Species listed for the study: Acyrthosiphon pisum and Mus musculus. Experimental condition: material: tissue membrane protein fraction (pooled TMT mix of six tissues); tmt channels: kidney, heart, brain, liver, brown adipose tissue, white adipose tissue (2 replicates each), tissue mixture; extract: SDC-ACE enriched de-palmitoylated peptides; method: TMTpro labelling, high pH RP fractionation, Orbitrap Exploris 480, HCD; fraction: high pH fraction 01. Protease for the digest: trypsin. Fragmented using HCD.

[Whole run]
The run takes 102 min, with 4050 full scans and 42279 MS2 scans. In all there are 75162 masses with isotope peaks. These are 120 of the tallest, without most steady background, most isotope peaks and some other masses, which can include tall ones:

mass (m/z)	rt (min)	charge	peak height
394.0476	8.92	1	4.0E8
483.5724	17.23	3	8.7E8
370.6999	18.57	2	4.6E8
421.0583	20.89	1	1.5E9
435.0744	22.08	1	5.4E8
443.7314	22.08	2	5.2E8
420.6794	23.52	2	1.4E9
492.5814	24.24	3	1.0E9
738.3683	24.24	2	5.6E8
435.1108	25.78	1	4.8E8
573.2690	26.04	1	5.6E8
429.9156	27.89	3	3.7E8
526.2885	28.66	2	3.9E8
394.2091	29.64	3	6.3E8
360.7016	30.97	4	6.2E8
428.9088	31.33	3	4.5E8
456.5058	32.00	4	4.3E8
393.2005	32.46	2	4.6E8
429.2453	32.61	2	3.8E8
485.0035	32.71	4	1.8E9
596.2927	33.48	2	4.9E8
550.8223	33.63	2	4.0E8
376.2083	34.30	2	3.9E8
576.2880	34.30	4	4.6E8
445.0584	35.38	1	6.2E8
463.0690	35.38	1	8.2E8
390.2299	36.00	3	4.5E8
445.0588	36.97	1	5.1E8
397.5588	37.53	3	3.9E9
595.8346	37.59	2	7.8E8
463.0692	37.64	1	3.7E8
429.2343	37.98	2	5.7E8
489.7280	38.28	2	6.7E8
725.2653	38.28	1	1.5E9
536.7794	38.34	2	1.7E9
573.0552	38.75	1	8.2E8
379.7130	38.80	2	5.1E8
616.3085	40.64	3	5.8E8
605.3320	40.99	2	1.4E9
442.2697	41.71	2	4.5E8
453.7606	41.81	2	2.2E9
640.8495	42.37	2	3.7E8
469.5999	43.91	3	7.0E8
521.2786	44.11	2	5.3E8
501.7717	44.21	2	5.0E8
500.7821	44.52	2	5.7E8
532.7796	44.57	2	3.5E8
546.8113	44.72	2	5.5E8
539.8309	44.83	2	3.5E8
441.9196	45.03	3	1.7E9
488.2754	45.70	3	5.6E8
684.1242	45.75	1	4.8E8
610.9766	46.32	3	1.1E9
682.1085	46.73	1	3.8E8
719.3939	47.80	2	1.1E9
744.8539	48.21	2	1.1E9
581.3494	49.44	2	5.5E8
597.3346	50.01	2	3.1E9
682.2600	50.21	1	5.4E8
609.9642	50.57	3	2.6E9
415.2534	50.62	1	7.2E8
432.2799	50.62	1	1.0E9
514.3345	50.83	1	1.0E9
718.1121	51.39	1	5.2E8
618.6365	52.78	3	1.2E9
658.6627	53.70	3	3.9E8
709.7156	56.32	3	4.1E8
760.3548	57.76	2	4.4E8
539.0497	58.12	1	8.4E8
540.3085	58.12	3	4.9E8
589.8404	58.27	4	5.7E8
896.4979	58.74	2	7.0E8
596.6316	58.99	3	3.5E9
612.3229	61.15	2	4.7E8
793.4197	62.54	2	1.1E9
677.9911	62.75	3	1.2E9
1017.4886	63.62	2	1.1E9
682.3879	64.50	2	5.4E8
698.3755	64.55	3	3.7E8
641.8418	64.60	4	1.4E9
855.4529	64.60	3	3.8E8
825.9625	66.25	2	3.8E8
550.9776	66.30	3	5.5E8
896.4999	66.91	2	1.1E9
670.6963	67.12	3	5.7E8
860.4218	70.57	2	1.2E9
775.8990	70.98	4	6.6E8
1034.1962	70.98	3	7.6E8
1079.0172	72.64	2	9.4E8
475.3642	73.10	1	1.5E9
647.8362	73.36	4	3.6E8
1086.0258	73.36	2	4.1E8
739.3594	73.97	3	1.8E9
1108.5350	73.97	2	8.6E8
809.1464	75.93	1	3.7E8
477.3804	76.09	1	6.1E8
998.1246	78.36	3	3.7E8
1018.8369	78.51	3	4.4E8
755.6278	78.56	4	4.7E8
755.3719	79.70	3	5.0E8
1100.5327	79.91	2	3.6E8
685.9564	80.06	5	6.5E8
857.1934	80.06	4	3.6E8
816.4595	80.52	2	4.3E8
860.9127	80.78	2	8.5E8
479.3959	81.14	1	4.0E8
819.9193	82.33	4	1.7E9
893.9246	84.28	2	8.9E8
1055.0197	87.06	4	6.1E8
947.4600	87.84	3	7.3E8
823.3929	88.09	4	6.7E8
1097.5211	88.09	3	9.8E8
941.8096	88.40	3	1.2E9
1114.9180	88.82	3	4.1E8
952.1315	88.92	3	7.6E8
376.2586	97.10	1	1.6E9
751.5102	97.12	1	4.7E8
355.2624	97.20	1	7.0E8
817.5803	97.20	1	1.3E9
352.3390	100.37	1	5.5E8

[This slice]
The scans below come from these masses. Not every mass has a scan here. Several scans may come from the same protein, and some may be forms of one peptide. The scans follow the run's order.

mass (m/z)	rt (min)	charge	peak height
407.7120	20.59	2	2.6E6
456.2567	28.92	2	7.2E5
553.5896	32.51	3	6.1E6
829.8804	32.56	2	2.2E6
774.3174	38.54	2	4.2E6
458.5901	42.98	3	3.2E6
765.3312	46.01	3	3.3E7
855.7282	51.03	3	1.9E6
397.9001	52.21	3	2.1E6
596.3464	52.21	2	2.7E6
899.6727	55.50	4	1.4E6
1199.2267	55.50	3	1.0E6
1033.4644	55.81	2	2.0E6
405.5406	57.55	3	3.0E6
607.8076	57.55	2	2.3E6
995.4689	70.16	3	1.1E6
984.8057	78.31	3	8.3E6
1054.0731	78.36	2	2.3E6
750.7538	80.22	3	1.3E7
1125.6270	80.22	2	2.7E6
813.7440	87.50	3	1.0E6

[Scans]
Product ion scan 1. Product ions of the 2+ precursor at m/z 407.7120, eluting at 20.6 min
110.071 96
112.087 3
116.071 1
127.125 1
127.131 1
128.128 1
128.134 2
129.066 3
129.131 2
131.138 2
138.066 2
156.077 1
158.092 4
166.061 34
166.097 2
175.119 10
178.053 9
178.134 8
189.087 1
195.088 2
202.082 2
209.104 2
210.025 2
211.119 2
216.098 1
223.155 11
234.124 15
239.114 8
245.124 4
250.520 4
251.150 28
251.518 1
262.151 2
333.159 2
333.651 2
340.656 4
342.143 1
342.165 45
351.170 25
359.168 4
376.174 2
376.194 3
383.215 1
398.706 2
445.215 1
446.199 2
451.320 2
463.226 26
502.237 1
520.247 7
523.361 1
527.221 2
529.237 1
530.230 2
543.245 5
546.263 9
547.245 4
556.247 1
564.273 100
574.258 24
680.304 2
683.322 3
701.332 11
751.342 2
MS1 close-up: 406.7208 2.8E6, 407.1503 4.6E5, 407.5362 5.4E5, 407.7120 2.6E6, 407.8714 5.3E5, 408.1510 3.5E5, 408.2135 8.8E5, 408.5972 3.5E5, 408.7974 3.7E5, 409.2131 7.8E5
Top candidate: IHTSNSR - 0.99
Annotation: 564.273: y5, 110.071: immonium H, 342.165: y6-H2O 2+, 251.150: b2, 463.226: y4, 351.170: y6 2+, 223.155: a2, 701.332: y6, 175.119: y1, 546.263: y5-H2O, 239.114: int. HT, 245.124: y2-NH3, 158.092: y1-NH3, 547.245: y5-NH3, 359.168: y3-NH3, 683.322: y6-H2O, 376.194: y3, 112.087: immonium R-NH3, 262.151: y2, 202.082: int. SN, 398.706: p-H2O 2+, 211.119: int. HT-CO, 446.199: y4-NH3, 189.087: int. TS, 445.215: y4-H2O

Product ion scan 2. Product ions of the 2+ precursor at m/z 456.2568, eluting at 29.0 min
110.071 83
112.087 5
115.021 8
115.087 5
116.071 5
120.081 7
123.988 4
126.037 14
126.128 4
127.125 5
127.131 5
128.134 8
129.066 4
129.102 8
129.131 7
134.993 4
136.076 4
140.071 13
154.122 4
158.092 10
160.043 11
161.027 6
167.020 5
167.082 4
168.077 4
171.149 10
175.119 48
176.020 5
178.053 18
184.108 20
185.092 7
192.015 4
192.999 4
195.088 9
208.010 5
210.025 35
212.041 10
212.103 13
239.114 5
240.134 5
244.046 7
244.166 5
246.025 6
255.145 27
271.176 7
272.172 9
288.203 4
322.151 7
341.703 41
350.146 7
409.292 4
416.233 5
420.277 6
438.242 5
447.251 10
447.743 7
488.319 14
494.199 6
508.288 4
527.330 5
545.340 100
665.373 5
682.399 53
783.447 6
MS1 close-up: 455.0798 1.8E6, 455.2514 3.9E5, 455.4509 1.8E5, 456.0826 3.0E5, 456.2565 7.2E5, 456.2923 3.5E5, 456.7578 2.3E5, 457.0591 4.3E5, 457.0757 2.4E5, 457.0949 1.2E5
Top candidate: QTHGSLLR - 0.99
Annotation: 545.340: y5, 110.071: immonium H, 682.399: y6, 175.119: y1, 341.703: y6 2+, 488.319: y4, 212.103: b2-H2O, 447.251: p-H2O 2+, 158.092: y1-NH3, 195.088: int. HG, 350.146: b3-NH3, 447.743: p-NH3 2+, 271.176: y2-NH3, 783.447: y7, 494.199: b5-NH3, 112.087: immonium R-NH3, 665.373: y6-NH3, 527.330: y5-H2O, 239.114: int. TH, 288.203: y2

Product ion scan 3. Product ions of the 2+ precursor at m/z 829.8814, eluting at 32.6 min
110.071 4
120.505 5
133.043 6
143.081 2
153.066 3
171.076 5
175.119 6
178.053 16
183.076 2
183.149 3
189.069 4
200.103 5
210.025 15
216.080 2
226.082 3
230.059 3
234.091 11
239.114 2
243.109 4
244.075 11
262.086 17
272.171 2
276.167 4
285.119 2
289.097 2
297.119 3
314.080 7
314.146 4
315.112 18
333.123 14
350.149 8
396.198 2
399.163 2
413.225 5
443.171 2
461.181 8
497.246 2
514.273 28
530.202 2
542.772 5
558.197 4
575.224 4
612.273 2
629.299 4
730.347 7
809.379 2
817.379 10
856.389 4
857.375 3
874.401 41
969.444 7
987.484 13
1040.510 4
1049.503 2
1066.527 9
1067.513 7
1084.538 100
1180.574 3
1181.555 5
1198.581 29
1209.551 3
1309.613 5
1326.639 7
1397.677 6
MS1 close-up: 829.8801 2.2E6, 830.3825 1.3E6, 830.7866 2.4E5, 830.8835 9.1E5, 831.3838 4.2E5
Top candidate: C(+57.02)TAQNPLGSTDTHTR - 0.99
Annotation: 1084.538: y10, 874.401: y8, 1198.581: y11, 514.273: y4, 315.112: b3-H2O, 262.086: b2, 333.123: b3, 987.484: y9, 244.075: b2-H2O, 234.091: a2, 817.379: y7, 1066.527: y10-H2O, 461.181: b4, 730.347: y6, 1067.513: y10-NH3, 1326.639: y12, 175.119: y1, 1397.677: y13, 133.043: a1, 1181.555: y11-NH3, 200.103: int. AQ, 1309.613: y12-NH3, 413.225: y3, 542.772: y10 2+, 558.197: b5-NH3, 243.109: int. QN, 276.167: y2, 629.299: y5, 110.071: immonium H, 856.389: y8-H2O, 314.146: int. AQN, 575.224: b5, 857.375: y8-NH3, 1180.574: y11-H2O, 443.171: b4-H2O, 396.198: y3-NH3, 497.246: y4-NH3, 239.114: int. TH, 612.273: y5-NH3

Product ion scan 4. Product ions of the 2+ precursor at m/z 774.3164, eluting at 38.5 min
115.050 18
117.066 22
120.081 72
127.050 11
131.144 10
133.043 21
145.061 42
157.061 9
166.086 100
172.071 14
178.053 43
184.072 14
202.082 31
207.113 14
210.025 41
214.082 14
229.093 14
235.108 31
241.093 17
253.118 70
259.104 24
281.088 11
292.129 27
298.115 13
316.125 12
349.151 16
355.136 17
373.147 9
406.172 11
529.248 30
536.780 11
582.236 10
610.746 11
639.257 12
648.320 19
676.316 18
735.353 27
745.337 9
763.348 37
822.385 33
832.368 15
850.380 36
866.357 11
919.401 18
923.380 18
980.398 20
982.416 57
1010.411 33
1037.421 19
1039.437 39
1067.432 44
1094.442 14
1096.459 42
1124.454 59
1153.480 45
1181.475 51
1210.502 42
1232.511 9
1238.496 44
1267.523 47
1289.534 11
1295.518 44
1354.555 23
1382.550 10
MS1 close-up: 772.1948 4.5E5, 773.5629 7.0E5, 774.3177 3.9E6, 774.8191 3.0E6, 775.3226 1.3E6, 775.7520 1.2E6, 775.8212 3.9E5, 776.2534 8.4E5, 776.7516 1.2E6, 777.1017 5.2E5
Top candidate: SGGGGGRFSSC(+57.02)GGGGGSF - 0.99
Annotation: 166.086: y1, 120.081: immonium F, 253.118: y2, 1124.454: b13, 982.416: a11, 1181.475: b14, 1267.523: a16, 1153.480: a14, 1067.432: b12, 1238.496: b15, 1295.518: b16, 1096.459: a13, 1210.502: a15, 145.061: b2, 1039.437: a12, 763.348: b9, 850.380: b10, 1010.411: b11, 822.385: a10, 235.108: y2-H2O, 202.082: b3, 529.248: b7, 292.129: y3-H2O, 735.353: a9, 259.104: b4, 1354.555: a17, 117.066: a2, 133.043: immonium C(cam), 648.320: a8, 115.050: int. GG, 676.316: b8, 355.136: b6-H2O, 241.093: b4-H2O, 349.151: y4-H2O, 832.368: b10-H2O, 229.093: int. GGGG, 184.072: b3-H2O, 172.071: int. GGG, 298.115: b5-H2O, 639.257: b16-H2O 2+, 316.125: b5, 610.746: b15-H2O 2+, 406.172: y5-H2O, 1289.534: y14, 127.050: b2-H2O, 1382.550: b17, 582.236: b14-H2O 2+, 745.337: b9-H2O, 373.147: b6, 1232.511: y13

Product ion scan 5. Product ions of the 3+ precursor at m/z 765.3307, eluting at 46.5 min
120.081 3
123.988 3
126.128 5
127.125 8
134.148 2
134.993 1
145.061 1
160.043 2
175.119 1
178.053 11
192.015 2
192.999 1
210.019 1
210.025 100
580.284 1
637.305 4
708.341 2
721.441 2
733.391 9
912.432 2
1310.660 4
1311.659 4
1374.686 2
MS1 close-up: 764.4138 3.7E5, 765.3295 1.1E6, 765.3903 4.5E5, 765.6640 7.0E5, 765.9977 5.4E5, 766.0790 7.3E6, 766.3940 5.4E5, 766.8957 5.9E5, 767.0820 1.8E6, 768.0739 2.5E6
Top candidate: SGGGGGRFSSC(+57.02)GGGGGSFGAGGGFGSR - 0.60; anything else - 0.40
Annotation: 637.305: y7, 120.081: immonium F, 912.432: y10, 708.341: y8, 175.119: y1, 580.284: y6, 145.061: b2

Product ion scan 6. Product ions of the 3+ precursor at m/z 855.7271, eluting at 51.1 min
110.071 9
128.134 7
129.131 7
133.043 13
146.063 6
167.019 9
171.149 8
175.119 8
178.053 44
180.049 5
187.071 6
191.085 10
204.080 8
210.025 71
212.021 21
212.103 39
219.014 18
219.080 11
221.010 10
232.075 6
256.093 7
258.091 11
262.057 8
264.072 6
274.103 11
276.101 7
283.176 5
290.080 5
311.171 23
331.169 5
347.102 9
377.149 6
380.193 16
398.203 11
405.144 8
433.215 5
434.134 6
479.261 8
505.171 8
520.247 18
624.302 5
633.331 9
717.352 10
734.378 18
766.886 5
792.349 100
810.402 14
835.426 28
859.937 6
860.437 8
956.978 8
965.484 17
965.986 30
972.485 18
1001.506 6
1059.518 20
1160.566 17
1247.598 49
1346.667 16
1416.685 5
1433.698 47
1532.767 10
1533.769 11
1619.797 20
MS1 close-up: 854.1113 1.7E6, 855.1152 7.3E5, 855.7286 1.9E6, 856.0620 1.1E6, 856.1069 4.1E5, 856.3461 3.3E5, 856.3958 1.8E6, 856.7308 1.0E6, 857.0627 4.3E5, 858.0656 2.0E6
Top candidate: MSGEC(+57.02)APNVSVSVSTSHTTISGGGSR - 0.99
Annotation: 1247.598: y13, 1433.698: y15, 212.103: int. PN, 965.986: y20 2+ isotope, 835.426: y9, 311.171: int. PNV, 1619.797: y17, 1059.518: y11, 520.247: y6, 972.485: y10, 734.378: y8, 965.484: y20 2+, 1160.566: y12, 1346.667: y14, 810.402: y17 2+, 133.043: immonium C(cam), 398.203: int. PNVS, 219.080: b2, 274.103: int. SGE, 1533.769: y16 isotope, 258.091: b3-H2O, 191.085: a2, 1532.767: y16, 717.352: y15 2+, 110.071: immonium H, 347.102: int. GEC(+57.02), 633.331: y7, 405.144: b4, 175.119: y1, 204.080: int. C(+57.02)A-CO, 956.978: y20-NH3 2+, 860.437: y18 2+ isotope, 276.101: b3, 256.093: int. SGE-H2O, 859.937: y18 2+, 377.149: a4, 187.071: int. GE, 232.075: int. C(+57.02)A, 434.134: int. SGEC(+57.02), 290.080: int. EC(+57.02), 624.302: y13 2+, 433.215: y5, 766.886: y16 2+

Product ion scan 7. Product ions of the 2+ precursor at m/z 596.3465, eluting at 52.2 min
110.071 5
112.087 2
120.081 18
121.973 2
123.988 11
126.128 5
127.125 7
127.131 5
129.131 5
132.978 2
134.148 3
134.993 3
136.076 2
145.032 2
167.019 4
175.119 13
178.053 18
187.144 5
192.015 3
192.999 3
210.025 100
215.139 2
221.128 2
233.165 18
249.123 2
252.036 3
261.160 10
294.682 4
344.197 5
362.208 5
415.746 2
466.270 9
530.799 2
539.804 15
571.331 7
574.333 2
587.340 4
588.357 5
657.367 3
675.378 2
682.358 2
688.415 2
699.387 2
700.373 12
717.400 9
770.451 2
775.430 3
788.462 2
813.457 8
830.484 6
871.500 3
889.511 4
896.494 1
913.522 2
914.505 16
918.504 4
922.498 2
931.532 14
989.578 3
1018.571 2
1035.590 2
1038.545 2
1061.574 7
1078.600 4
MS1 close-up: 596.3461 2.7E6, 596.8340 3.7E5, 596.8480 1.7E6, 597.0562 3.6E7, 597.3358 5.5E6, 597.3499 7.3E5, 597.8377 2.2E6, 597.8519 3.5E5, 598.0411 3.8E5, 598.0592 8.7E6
Top candidate: IFTIESARVR - 0.99
Annotation: 233.165: a2, 120.081: immonium F, 914.505: y8-NH3, 539.804: y9 2+, 931.532: y8, 175.119: y1, 700.373: y6-NH3, 261.160: b2, 717.400: y6, 466.270: y8 2+, 813.457: y7-NH3, 1061.574: y9-NH3, 571.331: y5-NH3, 830.484: y7, 588.357: y5, 362.208: b3, 187.144: int. TI-CO, 344.197: b3-H2O, 1078.600: y9, 294.682: y5 2+, 918.504: b8, 587.340: p-H2O 2+, 415.746: y7 2+, 249.123: int. FT, 530.799: y9-H2O 2+, 215.139: int. TI, 112.087: immonium R-NH3, 913.522: y8-H2O, 221.128: int. FT-CO, 699.387: y6-H2O

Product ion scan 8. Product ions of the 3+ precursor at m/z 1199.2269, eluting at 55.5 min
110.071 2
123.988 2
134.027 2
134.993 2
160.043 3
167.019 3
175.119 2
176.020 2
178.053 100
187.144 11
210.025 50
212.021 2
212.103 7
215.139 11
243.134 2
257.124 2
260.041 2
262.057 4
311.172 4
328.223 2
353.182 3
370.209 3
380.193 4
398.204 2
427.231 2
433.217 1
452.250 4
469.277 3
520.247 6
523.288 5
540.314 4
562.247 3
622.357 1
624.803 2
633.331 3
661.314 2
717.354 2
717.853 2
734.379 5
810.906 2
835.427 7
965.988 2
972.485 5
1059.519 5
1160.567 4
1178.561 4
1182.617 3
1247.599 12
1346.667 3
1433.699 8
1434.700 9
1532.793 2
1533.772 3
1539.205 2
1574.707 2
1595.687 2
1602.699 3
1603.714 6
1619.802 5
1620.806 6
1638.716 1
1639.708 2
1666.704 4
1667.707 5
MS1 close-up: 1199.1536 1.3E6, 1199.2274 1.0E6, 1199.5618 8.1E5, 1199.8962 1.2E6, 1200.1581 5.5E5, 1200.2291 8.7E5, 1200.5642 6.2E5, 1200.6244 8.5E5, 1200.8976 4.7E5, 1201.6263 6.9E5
Against scan 6, the neutral mass is about 1030.50 Da heavier. Shared peaks include scan 6's y10, y11, y12, y13, y14, y15, y15 2+ and y17.
Top candidate: TLLEGEESRM(+15.99)SGEC(+57.02)APNVSVSVSTSHTTISGGGSR - 0.99
Annotation: 1247.599: y13, 215.139: b2, 187.144: a2, 1434.700: y15 isotope, 1433.699: y15, 835.427: y9, 520.247: y6, 1620.806: y17 isotope, 972.485: y10, 1667.707: b15 isotope, 1059.519: y11, 734.379: y8, 1619.802: y17, 1160.567: y12, 1666.704: b15, 311.172: int. PNV, 1346.667: y14, 633.331: y7, 1602.699: b15-CH4SO, 110.071: immonium H, 398.204: int. PNVS, 717.853: y15 2+ isotope, 1639.708: a15 isotope, 175.119: y1, 328.223: b3, 717.354: y15 2+, 1638.716: a15, 433.217: y5

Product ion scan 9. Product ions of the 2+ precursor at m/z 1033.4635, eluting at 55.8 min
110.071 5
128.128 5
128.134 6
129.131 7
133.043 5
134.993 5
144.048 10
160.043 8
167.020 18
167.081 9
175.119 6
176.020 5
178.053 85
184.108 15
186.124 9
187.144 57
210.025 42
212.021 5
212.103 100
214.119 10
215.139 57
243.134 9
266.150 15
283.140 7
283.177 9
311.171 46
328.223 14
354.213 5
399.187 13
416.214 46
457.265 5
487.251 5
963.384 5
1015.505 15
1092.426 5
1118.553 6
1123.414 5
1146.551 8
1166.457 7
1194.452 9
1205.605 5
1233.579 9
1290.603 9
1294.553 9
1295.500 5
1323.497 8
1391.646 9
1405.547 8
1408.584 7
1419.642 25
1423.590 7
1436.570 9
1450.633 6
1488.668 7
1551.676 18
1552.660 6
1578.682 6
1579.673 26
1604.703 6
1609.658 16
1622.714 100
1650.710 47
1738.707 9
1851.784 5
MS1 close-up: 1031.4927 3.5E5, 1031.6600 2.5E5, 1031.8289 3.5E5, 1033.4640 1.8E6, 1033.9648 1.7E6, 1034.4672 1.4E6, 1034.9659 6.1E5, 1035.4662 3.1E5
Top candidate: TLLEGEESRMSGEC(+57.02)APNVS - 0.99
Annotation: 1622.714: a15, 187.144: a2, 215.139: b2, 1650.710: b15, 416.214: y4, 311.171: int. PNV, 1579.673: b14, 1419.642: b13, 1551.676: a14, 1609.658: y15, 1015.505: b9, 328.223: b3, 399.187: y4-NH3, 1294.553: y12, 1738.707: y16, 1391.646: a13, 1290.603: b12, 1233.579: b11, 1146.551: b10, 283.140: int. APN, 1423.590: y13, 1118.553: a10, 133.043: immonium C(cam), 1851.784: y17, 457.265: b4, 487.251: y5

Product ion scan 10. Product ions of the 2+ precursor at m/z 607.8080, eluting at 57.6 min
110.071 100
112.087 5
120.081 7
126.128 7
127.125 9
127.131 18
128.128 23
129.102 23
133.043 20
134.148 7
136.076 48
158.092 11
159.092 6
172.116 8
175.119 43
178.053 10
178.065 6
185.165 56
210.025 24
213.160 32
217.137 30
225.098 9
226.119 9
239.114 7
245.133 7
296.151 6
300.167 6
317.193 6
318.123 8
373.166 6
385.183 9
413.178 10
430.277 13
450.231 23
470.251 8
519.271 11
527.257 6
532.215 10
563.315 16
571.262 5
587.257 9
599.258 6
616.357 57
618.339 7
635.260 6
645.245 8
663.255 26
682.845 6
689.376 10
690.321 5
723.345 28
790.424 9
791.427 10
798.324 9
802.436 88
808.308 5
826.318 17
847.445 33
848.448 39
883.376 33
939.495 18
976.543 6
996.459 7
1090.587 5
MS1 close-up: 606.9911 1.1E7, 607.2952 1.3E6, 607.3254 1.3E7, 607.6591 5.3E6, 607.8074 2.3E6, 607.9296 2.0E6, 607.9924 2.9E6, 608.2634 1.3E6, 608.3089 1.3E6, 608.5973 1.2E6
Top candidate: SSTHWWLAAR - 0.99
Annotation: 110.071: immonium H, 802.436: y6, 616.357: y5, 175.119: y1, 939.495: y7, 430.277: y4, 158.092: y1-NH3, 413.178: b4, 385.183: a4, 470.251: y7 2+, 300.167: y3-NH3, 317.193: y3, 159.092: immonium W, 599.258: b5, 571.262: a5, 112.087: immonium R-NH3
Further peaks fit a co-eluting peptide: VIMITGDNKGTAVAIC(+57.02)R, 3+, precursor 606.99. Ions: 213.160: b2, 519.271: y4, 618.339: y5, 689.376: y6, 790.424: y7, 847.445: y8

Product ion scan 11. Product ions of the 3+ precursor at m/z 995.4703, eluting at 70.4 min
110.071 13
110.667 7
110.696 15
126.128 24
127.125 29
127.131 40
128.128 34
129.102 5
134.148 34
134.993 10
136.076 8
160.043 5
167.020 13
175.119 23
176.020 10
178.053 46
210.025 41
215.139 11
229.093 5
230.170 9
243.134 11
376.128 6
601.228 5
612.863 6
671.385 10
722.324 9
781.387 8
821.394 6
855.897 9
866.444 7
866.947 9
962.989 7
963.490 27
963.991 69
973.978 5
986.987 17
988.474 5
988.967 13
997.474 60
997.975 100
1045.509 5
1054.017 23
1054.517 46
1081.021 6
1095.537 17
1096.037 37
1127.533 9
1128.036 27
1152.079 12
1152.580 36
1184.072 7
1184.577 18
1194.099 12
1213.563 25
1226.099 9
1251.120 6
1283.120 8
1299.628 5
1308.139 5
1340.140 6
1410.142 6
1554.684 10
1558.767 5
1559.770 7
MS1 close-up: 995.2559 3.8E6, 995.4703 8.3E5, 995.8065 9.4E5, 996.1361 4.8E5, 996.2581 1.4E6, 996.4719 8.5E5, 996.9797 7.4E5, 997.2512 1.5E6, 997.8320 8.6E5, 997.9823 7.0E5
Top candidate: LENNM(+15.99)LM(+15.99)LPSVRPEDAGTYVC(+57.02)TATNR - 0.90
Annotation: 997.975: y18 2+ isotope, 997.474: y18 2+, 1054.517: y19 2+ isotope, 1096.037: y20-CH4SO 2+ isotope, 1213.563: y11, 175.119: y1, 1054.017: y19 2+, 1184.577: y21 2+ isotope, 1095.537: y20-CH4SO 2+, 988.967: y18-NH3 2+, 1152.079: y21-CH4SO 2+, 243.134: b2, 215.139: a2, 1554.684: y14, 722.324: y6, 1127.533: y20 2+, 855.897: y15 2+, 136.076: immonium Y, 1184.072: y21 2+, 376.128: int. NNM(+15.99), 821.394: y7, 988.474: y18-H2O 2+, 1045.509: y19-NH3 2+, 601.228: b5-NH3

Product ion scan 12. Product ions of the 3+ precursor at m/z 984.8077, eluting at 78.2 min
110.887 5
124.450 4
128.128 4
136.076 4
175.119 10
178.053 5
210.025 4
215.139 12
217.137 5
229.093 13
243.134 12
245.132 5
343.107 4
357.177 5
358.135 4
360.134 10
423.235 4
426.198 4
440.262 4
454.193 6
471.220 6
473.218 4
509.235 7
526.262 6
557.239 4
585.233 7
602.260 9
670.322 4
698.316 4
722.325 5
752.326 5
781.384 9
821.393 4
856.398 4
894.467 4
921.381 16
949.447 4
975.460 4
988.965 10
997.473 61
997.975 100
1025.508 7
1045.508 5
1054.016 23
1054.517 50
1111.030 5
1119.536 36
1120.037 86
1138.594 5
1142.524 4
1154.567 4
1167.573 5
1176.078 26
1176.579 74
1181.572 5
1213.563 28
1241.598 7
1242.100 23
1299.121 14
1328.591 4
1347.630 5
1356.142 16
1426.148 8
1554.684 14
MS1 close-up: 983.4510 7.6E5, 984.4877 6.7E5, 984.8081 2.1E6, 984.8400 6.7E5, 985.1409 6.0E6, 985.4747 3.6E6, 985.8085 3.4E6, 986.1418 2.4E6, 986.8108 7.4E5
Against scan 11, the neutral mass is about 31.99 Da lighter. Recurring here: scan 11's b2, y1, y6, y7, y11, y14, y18 2+ and y19 2+.
Top candidate: LENNMLMLPSVRPEDAGTYVC(+57.02)TATNR - 0.99
Annotation: 997.975: y18 2+ isotope, 1120.037: y20 2+ isotope, 997.473: y18 2+, 1054.517: y19 2+ isotope, 1119.536: y20 2+, 1213.563: y11, 1176.078: y21 2+, 1054.016: y19 2+, 1554.684: y14, 243.134: b2, 215.139: a2, 175.119: y1, 988.965: y18-NH3 2+, 360.134: int. NNM, 602.260: b5, 585.233: b5-NH3, 1241.598: y22 2+, 454.193: b4-NH3, 471.220: b4, 722.325: y6, 1111.030: y20-NH3 2+, 1167.573: y21-NH3 2+, 1045.508: y19-NH3 2+, 357.177: b3, 358.135: int. ENN, 473.218: int. NNML, 136.076: immonium Y, 440.262: int. PSVR, 1328.591: y12, 698.316: b6-NH3, 1142.524: y10, 821.393: y7

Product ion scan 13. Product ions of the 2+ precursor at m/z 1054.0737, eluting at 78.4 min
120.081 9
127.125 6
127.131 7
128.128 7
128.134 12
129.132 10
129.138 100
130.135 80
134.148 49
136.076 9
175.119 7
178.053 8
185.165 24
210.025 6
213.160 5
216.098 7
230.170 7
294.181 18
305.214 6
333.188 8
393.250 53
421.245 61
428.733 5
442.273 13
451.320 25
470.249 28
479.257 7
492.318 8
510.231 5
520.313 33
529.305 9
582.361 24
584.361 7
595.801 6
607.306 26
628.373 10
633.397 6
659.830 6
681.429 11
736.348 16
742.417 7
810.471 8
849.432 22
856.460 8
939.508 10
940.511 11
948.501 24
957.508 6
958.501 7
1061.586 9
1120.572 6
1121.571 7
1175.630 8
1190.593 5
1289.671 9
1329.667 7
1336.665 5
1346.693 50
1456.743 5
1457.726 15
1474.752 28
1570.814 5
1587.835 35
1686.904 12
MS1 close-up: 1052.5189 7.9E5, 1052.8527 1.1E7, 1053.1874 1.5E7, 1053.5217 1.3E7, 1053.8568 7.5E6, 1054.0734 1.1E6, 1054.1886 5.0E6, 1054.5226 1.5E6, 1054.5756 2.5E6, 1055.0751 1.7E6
Top candidate: (-17.03)-QPLVVLQGNNIVLEHHASR - 0.99
Annotation: 421.245: b4, 393.250: a4, 1346.693: y12, 1587.835: y14, 520.313: b5, 470.249: y4, 1474.752: y13, 607.306: y5, 185.165: int. LV-CO, 948.501: y8, 849.432: y7, 294.181: a3, 736.348: y6, 1457.726: y13-NH3, 1686.904: y15, 1289.671: y11, 1061.586: y9, 492.318: a5, 1175.630: y10, 333.188: y3, 479.257: int. VLEH, 958.501: b18-NH3 2+, 175.119: y1, 1329.667: y12-NH3, 633.397: b6, 1570.814: y14-NH3, 213.160: int. LV, 1456.743: y13-H2O

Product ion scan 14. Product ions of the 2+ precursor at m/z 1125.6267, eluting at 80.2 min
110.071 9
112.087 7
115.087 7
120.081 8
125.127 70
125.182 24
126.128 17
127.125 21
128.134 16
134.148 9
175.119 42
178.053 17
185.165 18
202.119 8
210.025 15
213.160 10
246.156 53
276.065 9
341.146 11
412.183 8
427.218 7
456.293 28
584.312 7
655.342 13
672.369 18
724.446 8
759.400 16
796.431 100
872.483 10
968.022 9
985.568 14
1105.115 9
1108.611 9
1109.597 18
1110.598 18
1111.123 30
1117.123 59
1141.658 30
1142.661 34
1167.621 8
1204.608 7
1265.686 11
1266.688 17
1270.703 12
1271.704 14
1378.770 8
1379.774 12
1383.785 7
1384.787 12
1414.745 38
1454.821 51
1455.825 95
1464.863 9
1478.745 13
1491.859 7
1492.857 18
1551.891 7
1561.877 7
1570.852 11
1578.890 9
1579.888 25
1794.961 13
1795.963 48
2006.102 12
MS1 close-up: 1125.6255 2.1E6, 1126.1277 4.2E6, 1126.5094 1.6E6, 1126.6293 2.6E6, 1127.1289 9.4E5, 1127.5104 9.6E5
Top candidate: LVSRPQDALEGVILSPSLEAR - 0.99
Annotation: 796.431: b7, 1117.123: p-NH3 2+, 246.156: y2, 1454.821: y14, 175.119: y1, 1142.661: y11 isotope, 1141.658: y11, 456.293: b4, 672.369: y6, 185.165: a2, 1110.598: b10 isotope, 1109.597: b10, 759.400: y7, 1271.704: y12 isotope, 985.568: y9, 655.342: y6-NH3, 1794.961: y17, 1379.774: b13 isotope, 1270.703: y12, 1265.686: b12, 341.146: int. PQD, 872.483: y8, 213.160: b2, 1578.890: b15, 412.183: int. PQDA, 1378.770: b13, 1491.859: b14, 112.087: immonium R-NH3, 427.218: int. PSLE, 1383.785: y13

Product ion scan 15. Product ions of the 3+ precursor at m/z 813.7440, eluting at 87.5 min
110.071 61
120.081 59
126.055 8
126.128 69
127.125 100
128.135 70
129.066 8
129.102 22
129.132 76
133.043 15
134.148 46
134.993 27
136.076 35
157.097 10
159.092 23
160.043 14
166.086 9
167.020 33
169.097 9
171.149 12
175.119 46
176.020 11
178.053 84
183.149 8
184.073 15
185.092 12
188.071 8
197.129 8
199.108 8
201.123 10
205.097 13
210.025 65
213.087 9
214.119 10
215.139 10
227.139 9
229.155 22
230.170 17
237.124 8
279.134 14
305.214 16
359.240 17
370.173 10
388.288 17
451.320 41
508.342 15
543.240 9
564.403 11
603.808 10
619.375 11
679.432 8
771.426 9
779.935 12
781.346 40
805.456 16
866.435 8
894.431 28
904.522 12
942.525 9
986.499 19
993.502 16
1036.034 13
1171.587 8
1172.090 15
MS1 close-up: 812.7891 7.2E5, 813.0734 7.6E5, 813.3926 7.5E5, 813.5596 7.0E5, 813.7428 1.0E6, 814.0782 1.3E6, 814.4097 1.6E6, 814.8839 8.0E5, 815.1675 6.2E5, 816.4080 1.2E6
Top candidate: PSGQVC(+57.02)HDQQRLEVIFADLAR - 0.90
Annotation: 110.071: immonium H, 120.081: immonium F, 175.119: y1, 359.240: y3, 805.456: y7, 1172.090: y20 2+ isotope, 133.043: immonium C(cam), 779.935: y13 2+, 904.522: y8, 185.092: b2, 157.097: a2, 370.173: b4, 214.119: a3, 771.426: y13-NH3 2+, 1171.587: y20 2+

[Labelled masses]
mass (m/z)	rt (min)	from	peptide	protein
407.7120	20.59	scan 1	IHTSNSR	Hspg2
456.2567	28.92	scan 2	QTHGSLLR	Hspg2
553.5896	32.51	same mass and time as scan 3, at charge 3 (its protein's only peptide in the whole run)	C(+57.02)TAQNPLGSTDTHTR	Igsf21 (rests on one peptide)
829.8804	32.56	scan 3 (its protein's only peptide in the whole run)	C(+57.02)TAQNPLGSTDTHTR	Igsf21 (rests on one peptide)
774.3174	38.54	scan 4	SGGGGGRFSSC(+57.02)GGGGGSF	KRT1 of Homo sapiens (or a close relative), a contaminant
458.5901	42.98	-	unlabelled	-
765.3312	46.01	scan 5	SGGGGGRFSSC(+57.02)GGGGGSFGAGGGFGSR (uncertain)	KRT1 of Homo sapiens (or a close relative), a contaminant, if the peptide is right
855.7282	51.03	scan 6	MSGEC(+57.02)APNVSVSVSTSHTTISGGGSR	KRT1 of Homo sapiens (or a close relative), a contaminant
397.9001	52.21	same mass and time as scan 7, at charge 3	IFTIESARVR	Dync1h1
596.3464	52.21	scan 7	IFTIESARVR	Dync1h1
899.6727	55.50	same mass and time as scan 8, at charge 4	TLLEGEESRM(+15.99)SGEC(+57.02)APNVSVSVSTSHTTISGGGSR	KRT1 of Homo sapiens (or a close relative), a contaminant
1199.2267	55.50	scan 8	TLLEGEESRM(+15.99)SGEC(+57.02)APNVSVSVSTSHTTISGGGSR	KRT1 of Homo sapiens (or a close relative), a contaminant
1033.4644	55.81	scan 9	TLLEGEESRMSGEC(+57.02)APNVS	KRT1 of Homo sapiens (or a close relative), a contaminant
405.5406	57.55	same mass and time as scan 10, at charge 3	SSTHWWLAAR	Nckipsd
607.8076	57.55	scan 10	SSTHWWLAAR	Nckipsd
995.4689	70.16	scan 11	LENNM(+15.99)LM(+15.99)LPSVRPEDAGTYVC(+57.02)TATNR	Hspg2
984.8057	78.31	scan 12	LENNMLMLPSVRPEDAGTYVC(+57.02)TATNR	Hspg2
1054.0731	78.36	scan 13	(-17.03)-QPLVVLQGNNIVLEHHASR	Hspg2
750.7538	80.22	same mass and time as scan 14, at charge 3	LVSRPQDALEGVILSPSLEAR	Atad3a
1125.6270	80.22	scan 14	LVSRPQDALEGVILSPSLEAR	Atad3a
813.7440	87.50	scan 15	PSGQVC(+57.02)HDQQRLEVIFADLAR	Nckipsd

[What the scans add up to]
- Scans 1, 2, 11, 12 and 13: 4 peptides of Basement membrane-specific heparan sulfate proteoglycan core protein (Hspg2, Q05793). These scans cover residues 1027-1045, 1751-1757, 2292-2299 and 2942-2967 of its 3707 residues.
- Scans 4, 6, 8 and 9: 4 peptides of Keratin, type II cytoskeletal 1 (KRT1, P04264, Homo sapiens), a common contaminant. These scans cover residues 39-56 and 484-518 of its 644 residues. Scan 5 may belong here too.
- Scans 10 and 15: 2 peptides of NCK-interacting protein with SH3 domain (Nckipsd, Q9ESJ4). These scans cover residues 30-39 and 363-383 of its 714 residues.